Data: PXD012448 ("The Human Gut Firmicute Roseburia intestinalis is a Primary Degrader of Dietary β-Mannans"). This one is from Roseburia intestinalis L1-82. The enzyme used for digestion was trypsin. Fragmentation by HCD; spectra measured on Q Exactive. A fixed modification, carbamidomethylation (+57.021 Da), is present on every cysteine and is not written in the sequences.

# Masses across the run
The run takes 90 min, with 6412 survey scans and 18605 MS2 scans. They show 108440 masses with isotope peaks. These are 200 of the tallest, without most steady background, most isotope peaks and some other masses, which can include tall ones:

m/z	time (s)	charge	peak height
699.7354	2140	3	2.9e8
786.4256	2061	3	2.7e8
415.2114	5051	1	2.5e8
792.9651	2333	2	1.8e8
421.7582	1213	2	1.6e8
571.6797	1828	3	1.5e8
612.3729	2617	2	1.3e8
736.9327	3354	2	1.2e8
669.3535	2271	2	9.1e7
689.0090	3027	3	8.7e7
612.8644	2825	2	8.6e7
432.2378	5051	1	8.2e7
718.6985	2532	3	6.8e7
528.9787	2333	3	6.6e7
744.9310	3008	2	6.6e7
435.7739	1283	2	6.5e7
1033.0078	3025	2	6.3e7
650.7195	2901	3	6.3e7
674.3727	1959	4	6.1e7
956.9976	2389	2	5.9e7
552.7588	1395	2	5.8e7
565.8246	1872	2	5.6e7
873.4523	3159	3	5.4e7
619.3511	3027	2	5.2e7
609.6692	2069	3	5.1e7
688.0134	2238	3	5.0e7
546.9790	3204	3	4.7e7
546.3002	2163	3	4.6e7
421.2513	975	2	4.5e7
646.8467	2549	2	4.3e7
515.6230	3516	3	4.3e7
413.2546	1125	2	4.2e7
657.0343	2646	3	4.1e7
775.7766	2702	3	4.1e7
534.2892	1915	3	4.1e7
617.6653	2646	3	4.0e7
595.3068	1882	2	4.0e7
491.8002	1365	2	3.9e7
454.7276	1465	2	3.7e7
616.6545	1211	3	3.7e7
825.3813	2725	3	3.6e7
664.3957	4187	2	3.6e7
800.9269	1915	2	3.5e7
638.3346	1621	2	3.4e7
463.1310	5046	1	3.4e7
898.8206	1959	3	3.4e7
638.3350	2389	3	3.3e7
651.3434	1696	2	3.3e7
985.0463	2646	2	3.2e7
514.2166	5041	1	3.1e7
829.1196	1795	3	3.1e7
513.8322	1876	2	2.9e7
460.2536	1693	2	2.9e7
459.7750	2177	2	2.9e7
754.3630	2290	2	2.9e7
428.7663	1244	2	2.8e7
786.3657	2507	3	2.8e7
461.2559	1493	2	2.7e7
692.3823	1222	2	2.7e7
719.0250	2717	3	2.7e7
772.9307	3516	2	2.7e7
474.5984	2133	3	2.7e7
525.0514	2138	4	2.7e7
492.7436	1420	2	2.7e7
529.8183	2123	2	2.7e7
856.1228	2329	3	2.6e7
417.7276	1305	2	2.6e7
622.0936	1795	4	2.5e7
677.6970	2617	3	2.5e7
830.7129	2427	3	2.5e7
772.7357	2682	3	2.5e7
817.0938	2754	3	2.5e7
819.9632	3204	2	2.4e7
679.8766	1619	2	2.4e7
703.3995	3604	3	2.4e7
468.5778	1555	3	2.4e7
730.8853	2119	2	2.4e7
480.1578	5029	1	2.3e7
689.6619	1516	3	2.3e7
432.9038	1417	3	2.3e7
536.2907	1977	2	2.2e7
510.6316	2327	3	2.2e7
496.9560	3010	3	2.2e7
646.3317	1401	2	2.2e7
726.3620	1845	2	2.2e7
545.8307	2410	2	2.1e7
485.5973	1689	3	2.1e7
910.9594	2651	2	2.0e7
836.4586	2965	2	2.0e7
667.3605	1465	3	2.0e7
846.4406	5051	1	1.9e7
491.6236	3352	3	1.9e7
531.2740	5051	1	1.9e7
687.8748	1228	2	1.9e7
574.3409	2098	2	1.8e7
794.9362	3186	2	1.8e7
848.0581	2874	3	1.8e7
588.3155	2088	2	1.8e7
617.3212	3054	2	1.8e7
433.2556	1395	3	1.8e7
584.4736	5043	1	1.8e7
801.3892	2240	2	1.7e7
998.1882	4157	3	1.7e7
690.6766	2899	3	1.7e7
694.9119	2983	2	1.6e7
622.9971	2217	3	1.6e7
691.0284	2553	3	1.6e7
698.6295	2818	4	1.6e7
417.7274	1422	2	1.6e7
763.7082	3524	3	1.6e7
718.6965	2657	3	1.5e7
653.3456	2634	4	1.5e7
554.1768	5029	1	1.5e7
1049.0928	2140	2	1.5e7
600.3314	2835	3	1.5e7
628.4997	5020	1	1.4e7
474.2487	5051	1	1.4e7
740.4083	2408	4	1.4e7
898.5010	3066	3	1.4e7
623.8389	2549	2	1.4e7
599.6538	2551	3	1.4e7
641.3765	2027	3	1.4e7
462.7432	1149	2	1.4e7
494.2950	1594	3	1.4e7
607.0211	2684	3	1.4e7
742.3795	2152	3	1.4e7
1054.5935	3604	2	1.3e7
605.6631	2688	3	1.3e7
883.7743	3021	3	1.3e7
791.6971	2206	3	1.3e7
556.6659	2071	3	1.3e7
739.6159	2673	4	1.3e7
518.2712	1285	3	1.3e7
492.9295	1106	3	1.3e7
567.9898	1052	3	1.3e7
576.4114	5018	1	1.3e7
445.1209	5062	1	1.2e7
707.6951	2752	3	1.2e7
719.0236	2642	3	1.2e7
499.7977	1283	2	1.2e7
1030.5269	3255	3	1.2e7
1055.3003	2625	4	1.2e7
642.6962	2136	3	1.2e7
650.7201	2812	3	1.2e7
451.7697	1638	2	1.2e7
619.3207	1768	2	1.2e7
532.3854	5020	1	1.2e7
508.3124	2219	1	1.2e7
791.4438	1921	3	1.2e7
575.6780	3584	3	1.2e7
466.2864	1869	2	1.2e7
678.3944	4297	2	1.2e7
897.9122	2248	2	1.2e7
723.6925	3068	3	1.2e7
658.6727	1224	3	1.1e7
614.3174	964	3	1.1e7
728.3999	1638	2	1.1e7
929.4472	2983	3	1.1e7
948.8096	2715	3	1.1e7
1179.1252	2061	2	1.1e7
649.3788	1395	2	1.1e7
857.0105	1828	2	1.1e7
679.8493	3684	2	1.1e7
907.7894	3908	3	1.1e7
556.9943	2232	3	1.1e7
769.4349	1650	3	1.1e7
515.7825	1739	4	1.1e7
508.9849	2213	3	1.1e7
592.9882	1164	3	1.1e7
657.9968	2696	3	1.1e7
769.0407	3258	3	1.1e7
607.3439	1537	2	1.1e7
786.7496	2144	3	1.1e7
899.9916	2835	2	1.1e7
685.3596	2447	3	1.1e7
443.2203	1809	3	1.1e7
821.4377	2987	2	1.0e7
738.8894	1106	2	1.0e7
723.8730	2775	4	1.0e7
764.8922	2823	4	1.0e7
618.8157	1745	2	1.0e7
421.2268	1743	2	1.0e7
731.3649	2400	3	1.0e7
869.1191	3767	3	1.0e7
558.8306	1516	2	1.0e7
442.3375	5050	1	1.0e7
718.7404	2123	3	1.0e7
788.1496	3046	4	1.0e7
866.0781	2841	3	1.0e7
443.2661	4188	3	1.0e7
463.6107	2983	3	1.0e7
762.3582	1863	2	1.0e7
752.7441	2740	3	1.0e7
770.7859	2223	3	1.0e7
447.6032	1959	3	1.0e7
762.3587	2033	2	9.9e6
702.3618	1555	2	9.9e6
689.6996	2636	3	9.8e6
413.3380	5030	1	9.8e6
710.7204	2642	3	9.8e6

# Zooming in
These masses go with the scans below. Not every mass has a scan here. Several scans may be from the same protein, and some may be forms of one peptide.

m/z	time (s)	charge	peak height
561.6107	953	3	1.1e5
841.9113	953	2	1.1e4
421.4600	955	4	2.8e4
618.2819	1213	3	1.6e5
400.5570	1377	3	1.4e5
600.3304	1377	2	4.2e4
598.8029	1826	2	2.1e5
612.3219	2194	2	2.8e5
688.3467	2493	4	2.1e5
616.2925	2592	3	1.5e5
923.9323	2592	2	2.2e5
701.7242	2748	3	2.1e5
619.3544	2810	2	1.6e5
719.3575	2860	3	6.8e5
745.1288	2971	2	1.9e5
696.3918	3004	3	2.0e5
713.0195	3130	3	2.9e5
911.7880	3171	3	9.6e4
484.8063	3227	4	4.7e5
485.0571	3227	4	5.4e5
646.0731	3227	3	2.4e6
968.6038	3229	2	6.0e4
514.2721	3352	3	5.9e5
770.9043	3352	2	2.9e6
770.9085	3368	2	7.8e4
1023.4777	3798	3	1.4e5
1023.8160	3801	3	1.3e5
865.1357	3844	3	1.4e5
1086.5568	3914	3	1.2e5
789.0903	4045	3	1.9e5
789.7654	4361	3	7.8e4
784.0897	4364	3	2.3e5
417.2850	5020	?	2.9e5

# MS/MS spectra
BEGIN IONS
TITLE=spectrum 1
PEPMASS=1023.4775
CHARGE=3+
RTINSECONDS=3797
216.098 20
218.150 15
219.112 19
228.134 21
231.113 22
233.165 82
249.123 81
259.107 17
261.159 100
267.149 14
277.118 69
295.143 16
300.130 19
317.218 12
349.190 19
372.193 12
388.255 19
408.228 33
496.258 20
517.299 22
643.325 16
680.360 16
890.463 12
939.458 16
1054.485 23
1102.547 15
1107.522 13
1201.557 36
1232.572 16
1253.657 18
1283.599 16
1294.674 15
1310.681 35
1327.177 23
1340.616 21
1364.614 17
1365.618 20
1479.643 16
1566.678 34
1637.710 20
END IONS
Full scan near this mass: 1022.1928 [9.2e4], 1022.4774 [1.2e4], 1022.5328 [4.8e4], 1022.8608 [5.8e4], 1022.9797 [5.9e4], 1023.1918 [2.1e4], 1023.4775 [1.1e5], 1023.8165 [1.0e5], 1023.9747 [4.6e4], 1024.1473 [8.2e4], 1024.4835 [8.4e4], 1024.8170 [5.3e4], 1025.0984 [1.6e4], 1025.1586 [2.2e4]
Proposed sequence: EFINTSYDFCTGSHVGPDTIALFFMAK
Confidence: 0.90
Protein: Fatty acid-binding protein (RIL182_02368, A0AAQ2UDF5)
Fragment annotation:
ion	m/z
y2+	218.150
a2+	249.123
b2-H2O+	259.107
b2+	277.118
y3+	349.190
b3-H2O+	372.193
int LFF	408.228
y4+	496.258
y5+	643.325
y20++	1107.522
y22++	1232.572
y11+	1253.657
y12+	1310.681

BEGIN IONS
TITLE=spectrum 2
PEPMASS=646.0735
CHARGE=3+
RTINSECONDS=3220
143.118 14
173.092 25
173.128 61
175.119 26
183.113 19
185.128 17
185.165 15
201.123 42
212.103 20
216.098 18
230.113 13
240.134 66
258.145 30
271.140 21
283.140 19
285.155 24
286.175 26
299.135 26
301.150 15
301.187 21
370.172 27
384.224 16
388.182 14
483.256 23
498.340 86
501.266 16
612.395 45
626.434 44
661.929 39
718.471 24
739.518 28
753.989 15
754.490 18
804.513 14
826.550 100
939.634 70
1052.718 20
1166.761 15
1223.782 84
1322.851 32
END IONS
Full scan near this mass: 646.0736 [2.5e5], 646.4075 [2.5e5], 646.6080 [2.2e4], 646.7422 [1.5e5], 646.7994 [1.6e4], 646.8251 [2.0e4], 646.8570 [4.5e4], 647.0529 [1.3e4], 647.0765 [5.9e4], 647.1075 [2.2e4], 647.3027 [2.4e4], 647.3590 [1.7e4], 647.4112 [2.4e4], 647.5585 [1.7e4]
Proposed sequence: LSGATALVGNLLSIKPILR
Confidence: 0.99
Protein: Fatty acid-binding protein (RIL182_02368, A0AAQ2UDF5)
Fragment annotation:
ion	m/z
int AT	173.092
a2+	173.128
y1+	175.119
b2-H2O+	183.113
int AL	185.128
b2+	201.123
int GAT-H2O	212.103
int SGA	216.098
int GAT	230.113
b3-H2O+	240.134
b3+	258.145
int VGN	271.140
int GNL	285.155
int TAL	286.175
int GATA	301.150
int LVGN	384.224
b6-H2O+	483.256
y4+	498.340
b6+	501.266
y11++	612.395
y5+	626.434
y12++	661.929
y13++	718.471
y6+	739.518
y14++	753.989
y14++ iso1	754.490
y15++	804.513
y7+	826.550
y8+	939.634
y9+	1052.718
y10+	1166.761
y11+	1223.782
y12+	1322.851

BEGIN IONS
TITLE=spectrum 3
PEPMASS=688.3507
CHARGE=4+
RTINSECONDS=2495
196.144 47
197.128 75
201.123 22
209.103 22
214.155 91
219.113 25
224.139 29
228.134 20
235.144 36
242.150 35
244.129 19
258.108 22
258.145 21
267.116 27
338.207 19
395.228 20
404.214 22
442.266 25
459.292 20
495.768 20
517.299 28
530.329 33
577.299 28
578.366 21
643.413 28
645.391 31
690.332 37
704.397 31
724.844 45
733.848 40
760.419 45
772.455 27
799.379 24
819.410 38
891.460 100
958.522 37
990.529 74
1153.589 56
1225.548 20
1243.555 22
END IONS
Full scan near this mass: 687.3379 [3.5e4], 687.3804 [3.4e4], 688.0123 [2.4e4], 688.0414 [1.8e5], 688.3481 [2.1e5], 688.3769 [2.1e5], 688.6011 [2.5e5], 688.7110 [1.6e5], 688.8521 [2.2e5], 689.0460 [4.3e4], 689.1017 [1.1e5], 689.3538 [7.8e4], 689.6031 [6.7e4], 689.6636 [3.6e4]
Proposed sequence: QIIGIAHADAYEDSLYVMDKIQEK
Confidence: 0.90
Protein: Fatty acid-binding protein (RIL182_02368, A0AAQ2UDF5)
Fragment annotation:
ion	m/z
int SL	201.123
int AH	209.103
a2+	214.155
b2-H2O+	224.139
b2+	242.150
int DK	244.129
int QE	258.108
y2-H2O+	258.145
b3-NH3+	338.207
b4-NH3+	395.228
y3+	404.214
b10++	495.768
y4+	517.299
b11++	577.299
b6-H2O+	578.366
y5+	645.391
b13-H2O++	690.332
b14-H2O++	733.848
y6+	760.419
y13++	799.379
y7+	891.460
b10+	990.529
b11+	1153.589
Probable second peptide in the scan: YVKDVVVETADAEIAAAGIK, 3+, precursor 688.04. Ions: y5+ 459.292, y6+ 530.329, y7+ 643.413, b6+ 704.397, y8+ 772.455, y10+ 958.522

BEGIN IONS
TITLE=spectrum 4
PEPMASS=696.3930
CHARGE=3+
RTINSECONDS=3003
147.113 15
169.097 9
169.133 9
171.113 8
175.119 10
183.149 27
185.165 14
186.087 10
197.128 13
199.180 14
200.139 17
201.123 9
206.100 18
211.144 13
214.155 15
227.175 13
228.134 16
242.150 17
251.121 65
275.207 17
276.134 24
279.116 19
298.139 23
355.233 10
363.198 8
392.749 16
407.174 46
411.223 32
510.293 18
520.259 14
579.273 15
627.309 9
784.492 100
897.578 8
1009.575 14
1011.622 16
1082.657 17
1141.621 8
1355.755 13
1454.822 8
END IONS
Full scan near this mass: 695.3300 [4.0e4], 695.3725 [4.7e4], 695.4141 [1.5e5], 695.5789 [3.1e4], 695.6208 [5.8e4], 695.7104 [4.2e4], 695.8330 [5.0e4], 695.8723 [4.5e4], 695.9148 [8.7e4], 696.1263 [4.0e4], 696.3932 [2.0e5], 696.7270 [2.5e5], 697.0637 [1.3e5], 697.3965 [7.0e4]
Proposed sequence: MFQIIVDSAANIPAELVKK
Confidence: 0.99
Protein: Fatty acid-binding protein (RIL182_02368, A0AAQ2UDF5)
Fragment annotation:
ion	m/z
y1+	147.113
int PA	169.097
int IP-CO	183.149
int AN	186.087
int II-CO	199.180
int NI-CO	200.139
int IP	211.144
int QI-CO	214.155
int II	227.175
int NI	228.134
int QI	242.150
a2+	251.121
y2+	275.207
int FQ	276.134
b2+	279.116
int PAE	298.139
int QII	355.233
y7++	392.749
b3+	407.174
int IPAE	411.223
int PAELV	510.293
b4+	520.259
y7+	784.492
y8+	897.578
y9+	1011.622
y10+	1082.657
y13+	1355.755
y14+	1454.822

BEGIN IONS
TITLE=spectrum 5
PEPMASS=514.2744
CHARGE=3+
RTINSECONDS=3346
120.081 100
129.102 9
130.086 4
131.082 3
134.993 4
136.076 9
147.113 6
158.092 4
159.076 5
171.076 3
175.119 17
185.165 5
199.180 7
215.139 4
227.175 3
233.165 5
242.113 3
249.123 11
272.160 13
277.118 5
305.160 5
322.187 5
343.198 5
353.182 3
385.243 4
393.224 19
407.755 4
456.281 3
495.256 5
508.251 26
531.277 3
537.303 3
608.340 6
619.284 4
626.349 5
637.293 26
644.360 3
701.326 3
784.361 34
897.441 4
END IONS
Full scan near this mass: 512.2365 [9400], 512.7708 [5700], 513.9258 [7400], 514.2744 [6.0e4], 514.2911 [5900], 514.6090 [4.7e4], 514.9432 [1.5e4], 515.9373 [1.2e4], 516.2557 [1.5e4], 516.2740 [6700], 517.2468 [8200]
Proposed sequence: TGLISTAIFEDAFR
Confidence: 0.99
Protein: Fatty acid-binding protein (RIL182_02368, A0AAQ2UDF5)
Fragment annotation:
ion	m/z
imm(F)	120.081
a2+	131.082
y1-NH3+	158.092
b2+	159.076
y1+	175.119
int LI-CO	199.180
int LI	227.175
int FE-CO	249.123
b3+	272.160
int FE	277.118
y2-NH3+	305.160
y2+	322.187
b4+	385.243
y3+	393.224
y4+	508.251
y5-H2O+	619.284
b7-H2O+	626.349
y5+	637.293
b7+	644.360
y6+	784.361
y7+	897.441

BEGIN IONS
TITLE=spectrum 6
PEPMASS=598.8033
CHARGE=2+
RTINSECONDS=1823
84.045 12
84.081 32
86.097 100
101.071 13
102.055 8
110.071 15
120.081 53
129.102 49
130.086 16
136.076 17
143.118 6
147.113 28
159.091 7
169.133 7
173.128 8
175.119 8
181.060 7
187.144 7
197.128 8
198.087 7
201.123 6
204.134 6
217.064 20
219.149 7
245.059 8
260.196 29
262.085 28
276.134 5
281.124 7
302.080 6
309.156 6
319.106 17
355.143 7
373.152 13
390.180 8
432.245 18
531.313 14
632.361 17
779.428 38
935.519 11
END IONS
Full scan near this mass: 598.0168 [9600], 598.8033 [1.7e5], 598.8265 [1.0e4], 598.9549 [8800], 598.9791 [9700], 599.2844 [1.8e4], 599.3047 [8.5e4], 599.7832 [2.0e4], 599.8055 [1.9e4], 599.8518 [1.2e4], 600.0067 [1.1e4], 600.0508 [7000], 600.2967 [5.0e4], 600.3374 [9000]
Proposed sequence: M[+15.9949]NGVFTVGDLK
Confidence: 0.99
Protein: Fatty acid-binding protein (RIL182_02368, A0AAQ2UDF5)
Fragment annotation:
ion	m/z
imm(K-NH3)	84.081
imm(L/I)	86.097
imm(F)	120.081
y1-H2O+	129.102
y1-NH3+	130.086
y1+	147.113
int TV-CO	173.128
b2-CH4SO+	198.087
int TV	201.123
b2-NH3+	245.059
y2+	260.196
b2+	262.085
b3-NH3+	302.080
b3+	319.106
y4+	432.245
y5+	531.313
y6+	632.361
y7+	779.428
y9+	935.519

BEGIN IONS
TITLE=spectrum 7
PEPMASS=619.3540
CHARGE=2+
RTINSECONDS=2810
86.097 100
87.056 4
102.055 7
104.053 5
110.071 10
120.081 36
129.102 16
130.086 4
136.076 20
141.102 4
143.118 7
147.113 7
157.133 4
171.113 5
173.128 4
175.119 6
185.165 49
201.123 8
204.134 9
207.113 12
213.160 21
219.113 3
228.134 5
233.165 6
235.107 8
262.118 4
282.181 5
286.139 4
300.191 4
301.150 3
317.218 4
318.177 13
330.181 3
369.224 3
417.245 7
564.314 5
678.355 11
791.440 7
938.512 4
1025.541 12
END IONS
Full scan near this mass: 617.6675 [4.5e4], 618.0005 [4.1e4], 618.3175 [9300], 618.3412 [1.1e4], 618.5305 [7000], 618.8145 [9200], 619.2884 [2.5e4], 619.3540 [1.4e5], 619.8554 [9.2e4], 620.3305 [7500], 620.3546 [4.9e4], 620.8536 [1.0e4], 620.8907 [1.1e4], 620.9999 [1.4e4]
Proposed sequence: VLSFINFVNGK
Confidence: 0.99
Protein: Fatty acid-binding protein (RIL182_02368, A0AAQ2UDF5)
Fragment annotation:
ion	m/z
imm(L/I)	86.097
imm(N)	87.056
imm(F)	120.081
y1-H2O+	129.102
y1-NH3+	130.086
y1+	147.113
int LS-CO	173.128
a2+	185.165
int LS	201.123
y2+	204.134
int SF-CO	207.113
b2+	213.160
int IN	228.134
int SF	235.107
int NF	262.118
b3-H2O+	282.181
b3+	300.191
y3-NH3+	301.150
y3+	318.177
y4+	417.245
y5+	564.314
y6+	678.355
y7+	791.440
y8+	938.512
y9+	1025.541

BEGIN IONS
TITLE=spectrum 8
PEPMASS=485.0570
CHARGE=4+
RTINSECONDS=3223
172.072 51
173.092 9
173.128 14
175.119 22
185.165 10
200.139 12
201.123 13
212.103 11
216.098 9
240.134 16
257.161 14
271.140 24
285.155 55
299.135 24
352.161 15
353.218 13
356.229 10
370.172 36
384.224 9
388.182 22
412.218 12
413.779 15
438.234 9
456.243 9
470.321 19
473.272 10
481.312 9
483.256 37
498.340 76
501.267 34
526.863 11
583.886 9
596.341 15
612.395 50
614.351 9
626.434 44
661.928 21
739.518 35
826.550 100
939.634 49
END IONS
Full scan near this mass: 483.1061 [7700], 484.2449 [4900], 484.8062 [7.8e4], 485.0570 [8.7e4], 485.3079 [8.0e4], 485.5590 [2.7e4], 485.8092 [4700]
Proposed sequence: LSGATALVGNLLSIKPILR as its M+1 isotope
Confidence: 0.99
Protein: Fatty acid-binding protein (RIL182_02368, A0AAQ2UDF5)
Fragment annotation:
ion	m/z
int GN	172.072
int AT	173.092
a2+	173.128
y1+	175.119
b2+	201.123
int SGA	216.098
b3-H2O+	240.134
int VGN	271.140
int GNL	285.155
int LVGN	384.224
b5-H2O+	412.218
y7++	413.779
y8++	470.321
a6+	473.272
y4-NH3+	481.312
b6-H2O+	483.256
y4+	498.340
b6+	501.267
y9++	526.863
y10++	583.886
b7-H2O+	596.341
y11++	612.395
b7+	614.351
y5+	626.434
y12++	661.928
y6+	739.518
y7+	826.550
y8+	939.634

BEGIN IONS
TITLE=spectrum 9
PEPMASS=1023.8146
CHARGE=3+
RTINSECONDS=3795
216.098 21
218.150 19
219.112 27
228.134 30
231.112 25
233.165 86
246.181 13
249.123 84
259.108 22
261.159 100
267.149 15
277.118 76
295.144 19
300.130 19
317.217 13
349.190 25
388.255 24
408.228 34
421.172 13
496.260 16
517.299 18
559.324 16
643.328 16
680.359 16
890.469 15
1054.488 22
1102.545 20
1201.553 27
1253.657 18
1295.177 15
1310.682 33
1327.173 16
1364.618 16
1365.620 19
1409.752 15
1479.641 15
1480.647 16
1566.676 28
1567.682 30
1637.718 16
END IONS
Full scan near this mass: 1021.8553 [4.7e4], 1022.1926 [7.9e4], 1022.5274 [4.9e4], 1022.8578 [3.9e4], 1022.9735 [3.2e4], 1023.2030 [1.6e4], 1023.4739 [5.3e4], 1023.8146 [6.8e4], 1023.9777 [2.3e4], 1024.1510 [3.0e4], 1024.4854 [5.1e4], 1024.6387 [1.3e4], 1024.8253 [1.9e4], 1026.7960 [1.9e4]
Proposed sequence: EFINTSYDFCTGSHVGPDTIALFFMAK as its M+1 isotope
Confidence: 0.85
Other possibilities: EFIN[+0.9840]TSYDFCTGSHVGPDTIALFFMAK (prob. 0.05)
Protein: Fatty acid-binding protein (RIL182_02368, A0AAQ2UDF5)
Fragment annotation, taking the likeliest candidate:
ion	m/z
y2+	218.150
a2+	249.123
b2-H2O+	259.108
b2+	277.118
y3+	349.190
int LFF	408.228
y4+	496.260
y5+	643.328
y11+	1253.657
y12+	1310.682
y13+	1409.752

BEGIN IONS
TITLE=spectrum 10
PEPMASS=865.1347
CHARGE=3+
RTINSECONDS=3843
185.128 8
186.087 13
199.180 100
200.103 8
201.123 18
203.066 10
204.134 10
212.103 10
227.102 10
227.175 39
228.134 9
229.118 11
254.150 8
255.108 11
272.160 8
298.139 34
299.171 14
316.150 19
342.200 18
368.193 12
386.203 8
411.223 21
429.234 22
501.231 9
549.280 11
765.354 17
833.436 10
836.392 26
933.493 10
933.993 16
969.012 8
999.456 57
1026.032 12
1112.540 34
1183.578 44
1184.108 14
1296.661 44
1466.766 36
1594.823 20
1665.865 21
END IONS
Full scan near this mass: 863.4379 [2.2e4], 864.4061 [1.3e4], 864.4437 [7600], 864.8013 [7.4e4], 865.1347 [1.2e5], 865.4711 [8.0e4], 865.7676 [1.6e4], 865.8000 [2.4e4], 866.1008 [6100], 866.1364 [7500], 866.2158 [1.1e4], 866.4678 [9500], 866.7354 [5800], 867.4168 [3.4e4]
Proposed sequence: LIDSLNASLAQGILAIYASEMRDK as its M+1 isotope
Confidence: 0.98
Protein: Fatty acid-binding protein (RIL182_02368, A0AAQ2UDF5)
Fragment annotation:
ion	m/z
int LA	185.128
int NA	186.087
a2+	199.180
int AQ	200.103
int SL	201.123
int DS	203.066
b2+	227.175
int LN	228.134
int ID	229.118
int ASL-H2O	254.150
int ASL	272.160
int IDS-H2O	298.139
int LNA	299.171
int IDS	316.150
b3+	342.200
int SLNA	386.203
b4-H2O+	411.223
b4+	429.234
y4+	549.280
y6+	765.354
y15++	833.436
y7+	836.392
y17++	933.493
y17++ iso1	933.993
y18++	969.012
y8+	999.456
y19++	1026.032
y9+	1112.540
y10+	1183.578
y11+	1296.661
y13+	1466.766
y14+	1594.823
y15+	1665.865

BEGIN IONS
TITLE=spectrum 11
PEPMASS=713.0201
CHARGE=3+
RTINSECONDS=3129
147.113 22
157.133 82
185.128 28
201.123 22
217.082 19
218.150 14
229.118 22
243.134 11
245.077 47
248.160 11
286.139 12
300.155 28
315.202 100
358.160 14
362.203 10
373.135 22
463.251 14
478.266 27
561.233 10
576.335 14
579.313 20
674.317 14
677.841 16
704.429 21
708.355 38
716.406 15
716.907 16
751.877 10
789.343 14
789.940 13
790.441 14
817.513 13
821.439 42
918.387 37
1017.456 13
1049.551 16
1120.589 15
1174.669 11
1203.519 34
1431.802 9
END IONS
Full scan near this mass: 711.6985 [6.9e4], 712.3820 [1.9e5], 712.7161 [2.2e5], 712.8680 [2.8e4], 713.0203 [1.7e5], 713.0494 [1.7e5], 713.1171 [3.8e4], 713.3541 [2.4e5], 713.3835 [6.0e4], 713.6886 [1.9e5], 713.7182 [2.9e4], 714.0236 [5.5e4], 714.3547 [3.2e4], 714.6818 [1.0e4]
Proposed sequence: DKGMEIDEVADILETYPAK
Confidence: 0.99
Protein: Fatty acid-binding protein (RIL182_02368, A0AAQ2UDF5)
Fragment annotation:
ion	m/z
y1+	147.113
y2-NH3+	201.123
int DE-CO	217.082
y2+	218.150
int ID	229.118
int EI	243.134
int DE	245.077
int VAD	286.139
int EVA	300.155
y3+	315.202
int EID	358.160
y4+	478.266
b5+	561.233
y5+	579.313
b6+	674.317
y6+	708.355
b7+	789.343
y7+	821.439
b8+	918.387
b9+	1017.456
y9+	1049.551
y10+	1120.589
b11+	1203.519

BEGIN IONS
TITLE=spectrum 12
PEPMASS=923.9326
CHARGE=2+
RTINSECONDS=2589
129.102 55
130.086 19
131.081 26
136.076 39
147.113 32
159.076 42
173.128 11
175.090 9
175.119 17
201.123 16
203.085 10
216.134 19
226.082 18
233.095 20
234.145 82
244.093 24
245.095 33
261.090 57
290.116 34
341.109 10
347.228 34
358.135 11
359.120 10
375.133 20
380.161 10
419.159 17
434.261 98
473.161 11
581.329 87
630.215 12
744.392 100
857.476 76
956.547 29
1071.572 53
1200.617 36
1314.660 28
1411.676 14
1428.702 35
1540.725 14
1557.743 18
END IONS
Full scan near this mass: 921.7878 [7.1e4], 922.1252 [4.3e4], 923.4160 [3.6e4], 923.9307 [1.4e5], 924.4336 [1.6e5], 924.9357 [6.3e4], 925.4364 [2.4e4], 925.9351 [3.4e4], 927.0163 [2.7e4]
Proposed sequence: SAMENNEDVLYFSLSK
Confidence: 0.99
Protein: Fatty acid-binding protein (RIL182_02368, A0AAQ2UDF5)
Fragment annotation:
ion	m/z
y1-H2O+	129.102
y1-NH3+	130.086
a2+	131.081
imm(Y)	136.076
y1+	147.113
b2+	159.076
int SL-CO	173.128
int AM-CO	175.090
int SL	201.123
int AM	203.085
y2-H2O+	216.134
int EN-H2O	226.082
int ME-CO	233.095
y2+	234.145
int EN	244.093
int ME	261.090
b3+	290.116
int NED-H2O	341.109
y3+	347.228
int ENN	358.135
int NED	359.120
int MEN	375.133
b4+	419.159
y4+	434.261
int NNED	473.161
y5+	581.329
b6-NH3+	630.215
y6+	744.392
y7+	857.476
y8+	956.547
y9+	1071.572
y10+	1200.617
y11+	1314.660
y12-NH3+	1411.676
y12+	1428.702
y13-NH3+	1540.725
y13+	1557.743

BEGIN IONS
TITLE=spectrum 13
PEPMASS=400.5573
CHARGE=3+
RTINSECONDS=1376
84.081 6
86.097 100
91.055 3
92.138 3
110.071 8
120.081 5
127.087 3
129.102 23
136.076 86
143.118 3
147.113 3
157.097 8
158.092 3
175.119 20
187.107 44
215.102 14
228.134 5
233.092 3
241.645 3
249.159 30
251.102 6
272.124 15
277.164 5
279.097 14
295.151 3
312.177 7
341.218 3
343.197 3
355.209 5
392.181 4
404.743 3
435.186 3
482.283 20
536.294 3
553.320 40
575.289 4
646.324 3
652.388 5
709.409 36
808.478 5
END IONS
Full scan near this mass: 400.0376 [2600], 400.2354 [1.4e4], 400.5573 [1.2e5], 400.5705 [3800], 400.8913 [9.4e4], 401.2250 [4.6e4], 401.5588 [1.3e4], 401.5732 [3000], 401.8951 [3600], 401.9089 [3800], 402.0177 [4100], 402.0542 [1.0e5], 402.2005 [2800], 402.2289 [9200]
Proposed sequence: LYDVGVAGLHR
Confidence: 0.99
Protein: Putative phosphoribosylaminoimidazole carboxylase (ROSINTL182_05853, C7G7H9)
Fragment annotation:
ion	m/z
imm(L/I)	86.097
imm(H)	110.071
int VG-CO	129.102
imm(Y)	136.076
int VG	157.097
y1-NH3+	158.092
y1+	175.119
int DV-CO	187.107
int DV	215.102
int GVA	228.134
y4++	241.645
a2+	249.159
int YD-CO	251.102
int DVG	272.124
y5++	277.164
int YD	279.097
y2-NH3+	295.151
y2+	312.177
int VAGL	341.218
y7++	355.209
b3+	392.181
y8++	404.743
int YDVG	435.186
y4+	482.283
y5-NH3+	536.294
y5+	553.320
y6+	652.388
y7+	709.409
y8+	808.478

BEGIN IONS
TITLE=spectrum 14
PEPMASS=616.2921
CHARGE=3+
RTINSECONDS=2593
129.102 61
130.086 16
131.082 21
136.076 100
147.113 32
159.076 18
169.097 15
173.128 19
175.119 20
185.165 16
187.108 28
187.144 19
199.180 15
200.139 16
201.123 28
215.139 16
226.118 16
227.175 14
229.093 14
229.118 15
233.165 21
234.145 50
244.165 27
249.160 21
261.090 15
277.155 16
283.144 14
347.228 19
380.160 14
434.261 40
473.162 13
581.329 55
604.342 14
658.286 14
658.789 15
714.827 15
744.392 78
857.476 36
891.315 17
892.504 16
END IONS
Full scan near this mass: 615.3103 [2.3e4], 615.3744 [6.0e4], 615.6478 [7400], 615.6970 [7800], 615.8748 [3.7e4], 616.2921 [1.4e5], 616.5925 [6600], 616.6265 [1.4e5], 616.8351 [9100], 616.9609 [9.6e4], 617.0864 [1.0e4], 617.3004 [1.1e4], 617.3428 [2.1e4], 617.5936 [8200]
Same neutral mass as scan 12, in a different charge state and at about the same time. The peaks in common include that scan's b2+, y1+, y2+, y3+, y4+, y5+, y6+ and y7+.
Proposed sequence: SAMENNEDVLYFSLSK
Confidence: 0.99
Protein: Fatty acid-binding protein (RIL182_02368, A0AAQ2UDF5)
Fragment annotation:
ion	m/z
y1-H2O+	129.102
y1-NH3+	130.086
a2+	131.082
imm(Y)	136.076
y1+	147.113
b2+	159.076
int SL-CO	173.128
int SL	201.123
int NN	229.093
y2+	234.145
int LY-CO	249.160
int ME	261.090
int LY	277.155
y3+	347.228
y4+	434.261
int NNED	473.162
y5+	581.329
y6+	744.392
y7+	857.476
b8+	891.315

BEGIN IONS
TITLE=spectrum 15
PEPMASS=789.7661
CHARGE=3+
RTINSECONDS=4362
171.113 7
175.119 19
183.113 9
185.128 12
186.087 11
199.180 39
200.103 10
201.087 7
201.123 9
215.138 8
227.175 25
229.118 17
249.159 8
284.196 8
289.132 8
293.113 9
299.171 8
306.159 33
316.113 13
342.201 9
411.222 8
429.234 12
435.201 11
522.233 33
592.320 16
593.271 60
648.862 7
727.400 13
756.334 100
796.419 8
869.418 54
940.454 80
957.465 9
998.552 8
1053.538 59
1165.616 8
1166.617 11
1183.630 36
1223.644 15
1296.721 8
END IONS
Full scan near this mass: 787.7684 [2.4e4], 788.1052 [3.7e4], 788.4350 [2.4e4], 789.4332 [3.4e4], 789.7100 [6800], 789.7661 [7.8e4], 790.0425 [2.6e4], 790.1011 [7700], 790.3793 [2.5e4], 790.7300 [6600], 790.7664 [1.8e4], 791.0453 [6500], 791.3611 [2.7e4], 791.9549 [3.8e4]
Proposed sequence: LIDSLNASLAQGILAIYASEM[+15.9949]R as its M+2 isotope
Confidence: 0.85
Protein: Fatty acid-binding protein (RIL182_02368, A0AAQ2UDF5)
Fragment annotation:
ion	m/z
y1+	175.119
a2+	199.180
b2+	227.175
int GIL	284.196
int LNA	299.171
b3+	342.201
b4-H2O+	411.222
b4+	429.234
b7+	727.400
b8-H2O+	796.419
b10+	998.552
b12-H2O+	1165.616
b12-H2O+ iso1	1166.617
b12+	1183.630
b13+	1296.721

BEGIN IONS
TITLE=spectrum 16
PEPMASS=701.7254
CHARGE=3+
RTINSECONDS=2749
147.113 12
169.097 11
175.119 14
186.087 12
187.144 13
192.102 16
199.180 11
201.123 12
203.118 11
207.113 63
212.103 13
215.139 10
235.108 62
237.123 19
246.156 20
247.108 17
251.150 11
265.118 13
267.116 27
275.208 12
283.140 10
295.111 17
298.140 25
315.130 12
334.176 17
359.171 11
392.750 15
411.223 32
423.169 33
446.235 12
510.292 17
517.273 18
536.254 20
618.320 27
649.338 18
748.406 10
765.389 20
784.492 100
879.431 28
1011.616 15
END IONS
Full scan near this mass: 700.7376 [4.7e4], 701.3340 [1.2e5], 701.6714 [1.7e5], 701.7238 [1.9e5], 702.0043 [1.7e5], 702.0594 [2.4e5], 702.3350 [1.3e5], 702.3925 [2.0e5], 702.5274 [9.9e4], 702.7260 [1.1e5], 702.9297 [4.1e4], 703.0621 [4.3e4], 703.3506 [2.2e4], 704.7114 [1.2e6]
Relative to scan 4, the neutral mass is about 16.00 Da heavier. The peaks in common include scan 4's y1+, y2+, y7+, y7++ and y9+. Moved by the same mass: scan 4's b2+ to 295.111, b3+ to 423.169, b4+ to 536.254.
Proposed sequence: M[+15.9949]FQIIVDSAANIPAELVKK
Confidence: 0.99
Protein: Fatty acid-binding protein (RIL182_02368, A0AAQ2UDF5)
Fragment annotation:
ion	m/z
y1+	147.113
a2+	267.116
y2+	275.208
b2+	295.111
int PAE	298.140
b3-CH4SO+	359.171
y7++	392.750
int IPAE	411.223
b3+	423.169
int PAELV	510.292
b4+	536.254
b5+	649.338
b6+	748.406
y7+	784.492
y9+	1011.616
Probable second peptide in the scan: SFVAGADISEM[+15.9949]VNFTAAEAR, 3+, precursor 701.34. Ions: y1+ 175.119, b2+ 235.108, y2+ 246.156, b3+ 334.176, y4+ 446.235, y5+ 517.273, y6+ 618.320, y7+ 765.389, y8+ 879.431

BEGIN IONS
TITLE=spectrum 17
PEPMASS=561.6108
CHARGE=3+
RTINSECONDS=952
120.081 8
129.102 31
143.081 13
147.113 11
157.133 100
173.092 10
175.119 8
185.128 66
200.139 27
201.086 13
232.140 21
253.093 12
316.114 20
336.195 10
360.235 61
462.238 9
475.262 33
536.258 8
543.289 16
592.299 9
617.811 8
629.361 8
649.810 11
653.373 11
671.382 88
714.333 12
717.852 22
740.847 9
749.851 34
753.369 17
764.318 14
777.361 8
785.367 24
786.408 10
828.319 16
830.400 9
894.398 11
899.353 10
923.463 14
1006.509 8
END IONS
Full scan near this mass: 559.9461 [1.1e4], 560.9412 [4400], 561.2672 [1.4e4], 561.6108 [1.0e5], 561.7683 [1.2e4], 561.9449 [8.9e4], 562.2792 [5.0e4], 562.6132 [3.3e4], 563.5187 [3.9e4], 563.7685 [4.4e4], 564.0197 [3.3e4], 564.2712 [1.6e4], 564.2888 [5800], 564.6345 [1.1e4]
Proposed sequence: LAAEDLM[+15.9949]HDPVN[+0.9840]GRK
Confidence: 0.99
Protein: Fatty acid-binding protein (RIL182_02368, A0AAQ2UDF5)
Fragment annotation:
ion	m/z
y1-H2O+	129.102
int AA	143.081
y1+	147.113
a2+	157.133
int AE-CO	173.092
b2+	185.128
int AE	201.086
int HD	253.093
int AED	316.114
y6++	336.195
y3+	360.235
y8++	462.238
y4+	475.262
y10++	592.299
y11-CH4SO++	617.811
y11++	649.810
y6+	671.382
y12++	714.333
y13-CH4SO++	717.852
y13-H2O++	740.847
y13++	749.851
y14-CH4SO++	753.369
y14++	785.367
y7+	786.408
y8+	923.463
y9-CH4SO+	1006.509

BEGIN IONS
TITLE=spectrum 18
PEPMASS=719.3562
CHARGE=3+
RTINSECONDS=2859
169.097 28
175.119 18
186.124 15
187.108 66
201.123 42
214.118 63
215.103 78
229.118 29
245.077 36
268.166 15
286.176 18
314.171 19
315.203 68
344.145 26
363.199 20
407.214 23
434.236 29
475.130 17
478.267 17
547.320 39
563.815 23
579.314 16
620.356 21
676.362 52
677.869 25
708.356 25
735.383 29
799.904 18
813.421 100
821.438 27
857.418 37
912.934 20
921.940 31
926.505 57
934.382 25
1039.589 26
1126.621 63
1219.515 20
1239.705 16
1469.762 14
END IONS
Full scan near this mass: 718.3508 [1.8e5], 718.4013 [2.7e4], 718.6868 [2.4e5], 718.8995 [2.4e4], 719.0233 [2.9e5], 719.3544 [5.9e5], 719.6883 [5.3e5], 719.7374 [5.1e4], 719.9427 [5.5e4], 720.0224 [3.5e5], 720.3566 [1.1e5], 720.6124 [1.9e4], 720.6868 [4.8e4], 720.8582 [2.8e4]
Proposed sequence: DKGM[+15.9949]EIDEVADILETYPAK as its M+3 isotope
Confidence: 0.90
Protein: Fatty acid-binding protein (RIL182_02368, A0AAQ2UDF5)
Fragment annotation:
ion	m/z
y2-NH3+	201.123
y3+	315.203
y4+	478.267
y5+	579.314
y6+	708.356
y7+	821.438
b8+	934.382
b11+	1219.515

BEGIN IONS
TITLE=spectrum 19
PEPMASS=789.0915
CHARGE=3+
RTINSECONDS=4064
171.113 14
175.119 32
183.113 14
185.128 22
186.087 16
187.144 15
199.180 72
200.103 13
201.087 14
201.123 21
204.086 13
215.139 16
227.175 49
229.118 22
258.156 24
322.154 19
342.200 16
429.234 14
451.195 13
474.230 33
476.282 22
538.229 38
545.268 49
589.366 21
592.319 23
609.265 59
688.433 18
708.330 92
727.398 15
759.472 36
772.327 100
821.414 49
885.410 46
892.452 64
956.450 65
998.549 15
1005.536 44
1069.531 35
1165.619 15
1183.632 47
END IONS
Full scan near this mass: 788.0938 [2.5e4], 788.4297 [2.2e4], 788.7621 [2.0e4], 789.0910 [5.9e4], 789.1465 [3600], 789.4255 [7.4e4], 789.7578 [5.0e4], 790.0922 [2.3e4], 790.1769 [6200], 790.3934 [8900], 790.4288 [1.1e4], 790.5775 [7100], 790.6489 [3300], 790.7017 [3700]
Proposed sequence: LIDSLNASLAQGILAIYASEM[+15.9949]R
Confidence: 0.99
Protein: Fatty acid-binding protein (RIL182_02368, A0AAQ2UDF5)
Fragment annotation:
ion	m/z
int GI	171.113
y1+	175.119
int SL-H2O	183.113
int LA	185.128
int NA	186.087
a2+	199.180
int AQ	200.103
int SL	201.123
b2+	227.175
int ID	229.118
y2-CH4SO+	258.156
y2+	322.154
b3+	342.200
b4+	429.234
y3+	451.195
y4-CH4SO+	474.230
y4+	538.229
y5-CH4SO+	545.268
y5+	609.265
y6-CH4SO+	708.330
b7+	727.398
y6+	772.327
y7-CH4SO+	821.414
y7+	885.410
y8-CH4SO+	892.452
y8+	956.450
b10+	998.549
y9-CH4SO+	1005.536
y9+	1069.531
b12-H2O+	1165.619
b12+	1183.632

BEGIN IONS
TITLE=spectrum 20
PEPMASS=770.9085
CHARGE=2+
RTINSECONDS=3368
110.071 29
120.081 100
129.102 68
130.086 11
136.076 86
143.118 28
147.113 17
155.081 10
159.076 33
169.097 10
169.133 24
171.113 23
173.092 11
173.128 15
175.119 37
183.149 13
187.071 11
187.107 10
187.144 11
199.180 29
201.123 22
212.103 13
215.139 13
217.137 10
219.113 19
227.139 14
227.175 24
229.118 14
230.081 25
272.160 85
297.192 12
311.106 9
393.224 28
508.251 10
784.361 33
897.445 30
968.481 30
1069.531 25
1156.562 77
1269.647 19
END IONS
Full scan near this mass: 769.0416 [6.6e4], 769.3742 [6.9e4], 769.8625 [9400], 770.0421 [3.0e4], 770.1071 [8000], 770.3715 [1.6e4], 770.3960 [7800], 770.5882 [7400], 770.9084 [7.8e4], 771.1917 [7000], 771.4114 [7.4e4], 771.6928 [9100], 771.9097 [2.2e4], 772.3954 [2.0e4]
The same neutral mass as scan 5, at another charge and at about the same time. Recurring here: scan 5's b2+, b3+, y1+, y3+, y4+, y6+ and y7+.
Proposed sequence: TGLISTAIFEDAFR
Confidence: 0.99
Protein: Fatty acid-binding protein (RIL182_02368, A0AAQ2UDF5)
Fragment annotation:
ion	m/z
imm(F)	120.081
int GL-CO	143.118
int TA-H2O	155.081
b2+	159.076
int GL	171.113
int TA	173.092
int IS-CO	173.128
y1+	175.119
int DA	187.071
int LI-CO	199.180
int IS	201.123
int AF	219.113
int LI	227.175
b3+	272.160
y3+	393.224
y4+	508.251
y6+	784.361
y7+	897.445
y8+	968.481
y9+	1069.531
y10+	1156.562
y11+	1269.647

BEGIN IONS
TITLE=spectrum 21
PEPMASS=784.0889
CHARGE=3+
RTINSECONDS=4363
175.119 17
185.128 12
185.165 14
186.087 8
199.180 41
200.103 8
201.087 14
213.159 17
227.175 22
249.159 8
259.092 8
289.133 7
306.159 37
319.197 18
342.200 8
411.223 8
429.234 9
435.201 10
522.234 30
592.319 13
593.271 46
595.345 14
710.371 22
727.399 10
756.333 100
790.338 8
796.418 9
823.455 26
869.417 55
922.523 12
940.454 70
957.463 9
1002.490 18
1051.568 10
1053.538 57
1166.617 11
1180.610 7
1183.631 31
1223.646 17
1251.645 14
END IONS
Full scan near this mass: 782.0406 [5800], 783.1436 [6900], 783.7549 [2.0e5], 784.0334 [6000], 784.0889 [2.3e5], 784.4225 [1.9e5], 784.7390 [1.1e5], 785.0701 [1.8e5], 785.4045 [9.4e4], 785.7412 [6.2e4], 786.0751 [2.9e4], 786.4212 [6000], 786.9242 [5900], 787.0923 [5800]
Proposed sequence: LIDSLNASLAQGILAIYASEMR as its M+1 isotope
Confidence: 0.99
Protein: Fatty acid-binding protein (RIL182_02368, A0AAQ2UDF5)
Fragment annotation:
ion	m/z
y1+	175.119
int LA	185.128
int NA	186.087
a2+	199.180
int AQ	200.103
b2+	227.175
y2-NH3+	289.133
y2+	306.159
b3+	342.200
b4-H2O+	411.223
b4+	429.234
y3+	435.201
y4+	522.234
y5+	593.271
b7-NH3+	710.371
b7+	727.399
y6+	756.333
b8-H2O+	796.418
y7+	869.417
y8+	940.454
y9+	1053.538
y10+	1166.617
b12+	1183.631
y11+	1223.646

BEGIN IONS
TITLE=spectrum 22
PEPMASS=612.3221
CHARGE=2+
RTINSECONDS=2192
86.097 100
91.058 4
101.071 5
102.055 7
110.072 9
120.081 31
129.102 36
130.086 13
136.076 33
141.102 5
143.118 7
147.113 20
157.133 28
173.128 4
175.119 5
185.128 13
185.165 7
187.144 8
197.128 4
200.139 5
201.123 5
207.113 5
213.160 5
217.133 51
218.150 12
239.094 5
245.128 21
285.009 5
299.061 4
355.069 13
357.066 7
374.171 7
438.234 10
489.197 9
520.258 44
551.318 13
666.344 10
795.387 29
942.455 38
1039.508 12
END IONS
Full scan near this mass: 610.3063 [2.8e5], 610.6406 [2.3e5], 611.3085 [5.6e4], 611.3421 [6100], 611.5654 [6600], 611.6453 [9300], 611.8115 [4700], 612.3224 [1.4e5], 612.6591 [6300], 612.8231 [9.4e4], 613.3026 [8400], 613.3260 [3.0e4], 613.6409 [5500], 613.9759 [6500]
Proposed sequence: LAPFEDLGYAK
Confidence: 0.99
Protein: Putative phosphoribosylaminoimidazole carboxylase (ROSINTL182_05853, C7G7H9)
Fragment annotation:
ion	m/z
imm(L/I)	86.097
imm(E)	102.055
imm(F)	120.081
y1-H2O+	129.102
y1-NH3+	130.086
imm(Y)	136.076
y1+	147.113
a2+	157.133
b2+	185.128
y2-H2O+	200.139
y2-NH3+	201.123
int PF-CO	217.133
y2+	218.150
int PF	245.128
int PFE	374.171
y4+	438.234
int PFED	489.197
y9++	520.258
y5+	551.318
y6+	666.344
y7+	795.387
y8+	942.455
y9+	1039.508

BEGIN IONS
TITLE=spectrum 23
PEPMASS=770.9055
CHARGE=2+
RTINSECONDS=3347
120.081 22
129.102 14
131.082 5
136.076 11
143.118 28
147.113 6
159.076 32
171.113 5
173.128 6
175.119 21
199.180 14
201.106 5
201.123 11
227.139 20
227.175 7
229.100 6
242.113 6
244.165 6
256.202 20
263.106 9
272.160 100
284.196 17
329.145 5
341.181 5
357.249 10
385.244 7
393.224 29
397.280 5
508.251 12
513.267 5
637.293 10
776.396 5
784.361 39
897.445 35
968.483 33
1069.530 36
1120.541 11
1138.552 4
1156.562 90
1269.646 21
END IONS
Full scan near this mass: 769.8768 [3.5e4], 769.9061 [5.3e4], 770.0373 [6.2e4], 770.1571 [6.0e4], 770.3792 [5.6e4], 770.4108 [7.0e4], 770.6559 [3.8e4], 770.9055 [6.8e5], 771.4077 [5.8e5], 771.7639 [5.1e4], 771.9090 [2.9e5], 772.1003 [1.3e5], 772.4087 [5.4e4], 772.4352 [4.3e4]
The same neutral mass as scan 5, at another charge and at about the same time. Shared peaks include that scan's b3+, b4+, y1+, y3+, y4+, y5+, y6+ and y7+.
Proposed sequence: TGLISTAIFEDAFR
Confidence: 0.99
Protein: Fatty acid-binding protein (RIL182_02368, A0AAQ2UDF5)
Fragment annotation:
ion	m/z
imm(F)	120.081
a2+	131.082
int GL-CO	143.118
b2+	159.076
int GL	171.113
int IS-CO	173.128
y1+	175.119
int LI-CO	199.180
int IS	201.123
int LI	227.175
a3+	244.165
b3+	272.160
int GLI	284.196
a4+	357.249
b4+	385.244
y3+	393.224
y4+	508.251
y5+	637.293
y6+	784.361
y7+	897.445
y8+	968.483
y9+	1069.530
y10-H2O+	1138.552
y10+	1156.562
y11+	1269.646

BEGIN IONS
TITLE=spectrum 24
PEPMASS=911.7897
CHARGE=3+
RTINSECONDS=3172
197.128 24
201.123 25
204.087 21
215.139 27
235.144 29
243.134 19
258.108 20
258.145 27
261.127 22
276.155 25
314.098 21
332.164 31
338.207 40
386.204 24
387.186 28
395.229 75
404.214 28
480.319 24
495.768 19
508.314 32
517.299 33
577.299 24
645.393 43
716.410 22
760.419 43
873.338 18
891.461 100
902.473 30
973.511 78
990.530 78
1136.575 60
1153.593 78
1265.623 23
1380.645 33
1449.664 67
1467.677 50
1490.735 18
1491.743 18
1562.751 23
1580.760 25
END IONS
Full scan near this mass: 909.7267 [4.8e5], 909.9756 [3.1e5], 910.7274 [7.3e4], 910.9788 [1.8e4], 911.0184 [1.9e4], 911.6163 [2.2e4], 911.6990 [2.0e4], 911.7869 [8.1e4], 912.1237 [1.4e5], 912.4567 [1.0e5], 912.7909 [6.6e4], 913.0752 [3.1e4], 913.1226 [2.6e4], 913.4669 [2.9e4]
Against scan 3, this peptide measures about 17.03 Da lighter. Shared peaks include scan 3's y3+, y4+, y5+, y6+ and y7+. Shifted by that mass: scan 3's b10+ to 973.511, b11+ to 1136.575.
Proposed sequence: [-17.0265]-QIIGIAHADAYEDSLYVMDKIQEK
Confidence: 0.99
Protein: Fatty acid-binding protein (RIL182_02368, A0AAQ2UDF5)
Fragment annotation:
ion	m/z
a2+	197.128
int SL	201.123
int QE	258.108
y2-H2O+	258.145
y2+	276.155
b3+	338.207
y3-H2O+	386.204
y3-NH3+	387.186
b4+	395.229
y3+	404.214
a5+	480.319
y8++	495.768
b5+	508.314
y4+	517.299
y9++	577.299
y5+	645.393
b7+	716.410
y6+	760.419
y7+	891.461
b9+	902.473
b10+	973.511
y8+	990.530
b11+	1136.575
y9+	1153.593
b12+	1265.623
b13+	1380.645
b14-H2O+	1449.664
b14+	1467.677
b15-H2O+	1562.751
b15+	1580.760

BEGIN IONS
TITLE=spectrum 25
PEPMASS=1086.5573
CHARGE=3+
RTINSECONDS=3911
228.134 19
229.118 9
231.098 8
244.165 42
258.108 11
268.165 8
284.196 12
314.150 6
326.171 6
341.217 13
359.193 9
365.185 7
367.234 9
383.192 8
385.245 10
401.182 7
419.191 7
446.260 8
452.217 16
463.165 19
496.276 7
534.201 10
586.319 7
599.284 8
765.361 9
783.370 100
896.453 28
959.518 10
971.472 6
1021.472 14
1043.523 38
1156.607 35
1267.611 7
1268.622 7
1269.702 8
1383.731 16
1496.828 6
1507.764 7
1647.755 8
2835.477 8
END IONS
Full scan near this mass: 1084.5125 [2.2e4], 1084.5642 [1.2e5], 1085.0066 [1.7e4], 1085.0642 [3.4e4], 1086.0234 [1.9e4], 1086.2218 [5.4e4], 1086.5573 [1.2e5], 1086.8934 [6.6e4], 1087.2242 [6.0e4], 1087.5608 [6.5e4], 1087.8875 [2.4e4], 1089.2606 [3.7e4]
Proposed sequence: none found

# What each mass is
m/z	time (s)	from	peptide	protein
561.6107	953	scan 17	LAAEDLM[+15.9949]HDPVN[+0.9840]GRK	Fatty acid-binding protein (A0AAQ2UDF5)
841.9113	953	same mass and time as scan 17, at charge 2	LAAEDLM[+15.9949]HDPVN[+0.9840]GRK	Fatty acid-binding protein (A0AAQ2UDF5)
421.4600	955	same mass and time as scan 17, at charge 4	LAAEDLM[+15.9949]HDPVN[+0.9840]GRK	Fatty acid-binding protein (A0AAQ2UDF5)
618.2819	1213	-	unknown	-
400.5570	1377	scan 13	LYDVGVAGLHR	Putative phosphoribosylaminoimidazole carboxylase (C7G7H9)
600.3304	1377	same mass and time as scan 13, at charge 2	LYDVGVAGLHR	Putative phosphoribosylaminoimidazole carboxylase (C7G7H9)
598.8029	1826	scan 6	M[+15.9949]NGVFTVGDLK	Fatty acid-binding protein (A0AAQ2UDF5)
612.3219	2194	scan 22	LAPFEDLGYAK	Putative phosphoribosylaminoimidazole carboxylase (C7G7H9)
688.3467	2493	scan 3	QIIGIAHADAYEDSLYVMDKIQEK	Fatty acid-binding protein (A0AAQ2UDF5)
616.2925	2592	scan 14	SAMENNEDVLYFSLSK	Fatty acid-binding protein (A0AAQ2UDF5)
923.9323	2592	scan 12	SAMENNEDVLYFSLSK	Fatty acid-binding protein (A0AAQ2UDF5)
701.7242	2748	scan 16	M[+15.9949]FQIIVDSAANIPAELVKK	Fatty acid-binding protein (A0AAQ2UDF5)
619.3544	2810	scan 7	VLSFINFVNGK	Fatty acid-binding protein (A0AAQ2UDF5)
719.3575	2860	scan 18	DKGM[+15.9949]EIDEVADILETYPAK as its M+3 isotope	Fatty acid-binding protein (A0AAQ2UDF5)
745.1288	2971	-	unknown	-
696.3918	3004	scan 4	MFQIIVDSAANIPAELVKK	Fatty acid-binding protein (A0AAQ2UDF5)
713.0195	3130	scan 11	DKGMEIDEVADILETYPAK	Fatty acid-binding protein (A0AAQ2UDF5)
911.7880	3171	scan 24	[-17.0265]-QIIGIAHADAYEDSLYVMDKIQEK	Fatty acid-binding protein (A0AAQ2UDF5)
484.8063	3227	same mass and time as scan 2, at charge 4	LSGATALVGNLLSIKPILR	Fatty acid-binding protein (A0AAQ2UDF5)
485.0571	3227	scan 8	LSGATALVGNLLSIKPILR as its M+1 isotope	Fatty acid-binding protein (A0AAQ2UDF5)
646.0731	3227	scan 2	LSGATALVGNLLSIKPILR	Fatty acid-binding protein (A0AAQ2UDF5)
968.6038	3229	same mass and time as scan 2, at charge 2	LSGATALVGNLLSIKPILR	Fatty acid-binding protein (A0AAQ2UDF5)
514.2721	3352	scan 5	TGLISTAIFEDAFR	Fatty acid-binding protein (A0AAQ2UDF5)
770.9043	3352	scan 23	TGLISTAIFEDAFR	Fatty acid-binding protein (A0AAQ2UDF5)
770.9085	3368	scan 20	TGLISTAIFEDAFR	Fatty acid-binding protein (A0AAQ2UDF5)
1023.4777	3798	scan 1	EFINTSYDFCTGSHVGPDTIALFFMAK	Fatty acid-binding protein (A0AAQ2UDF5)
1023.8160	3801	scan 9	EFINTSYDFCTGSHVGPDTIALFFMAK as its M+1 isotope	Fatty acid-binding protein (A0AAQ2UDF5)
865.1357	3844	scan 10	LIDSLNASLAQGILAIYASEMRDK as its M+1 isotope	Fatty acid-binding protein (A0AAQ2UDF5)
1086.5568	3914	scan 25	unknown	-
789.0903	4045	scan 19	LIDSLNASLAQGILAIYASEM[+15.9949]R	Fatty acid-binding protein (A0AAQ2UDF5)
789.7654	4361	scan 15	LIDSLNASLAQGILAIYASEM[+15.9949]R as its M+2 isotope	Fatty acid-binding protein (A0AAQ2UDF5)
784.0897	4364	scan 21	LIDSLNASLAQGILAIYASEMR as its M+1 isotope	Fatty acid-binding protein (A0AAQ2UDF5)
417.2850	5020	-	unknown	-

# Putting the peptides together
- Scans 1, 2, 3, 4, 5, 6, 7, 8, 9, 10, 11, 12, 14, 15, 16, 17, 18, 19, 20, 21, 23 and 24: 12 peptides of Fatty acid-binding protein (RIL182_02368, A0AAQ2UDF5). These scans cover residues 1-19, 24-34, 67-96, 107-121, 124-175, 183-201, 238-261 and 266-292 of its 300 residues.
- Scans 13 and 22: 2 peptides of Putative phosphoribosylaminoimidazole carboxylase (ROSINTL182_05853, C7G7H9). These scans cover residues 33-43 and 155-165 of its 271 residues.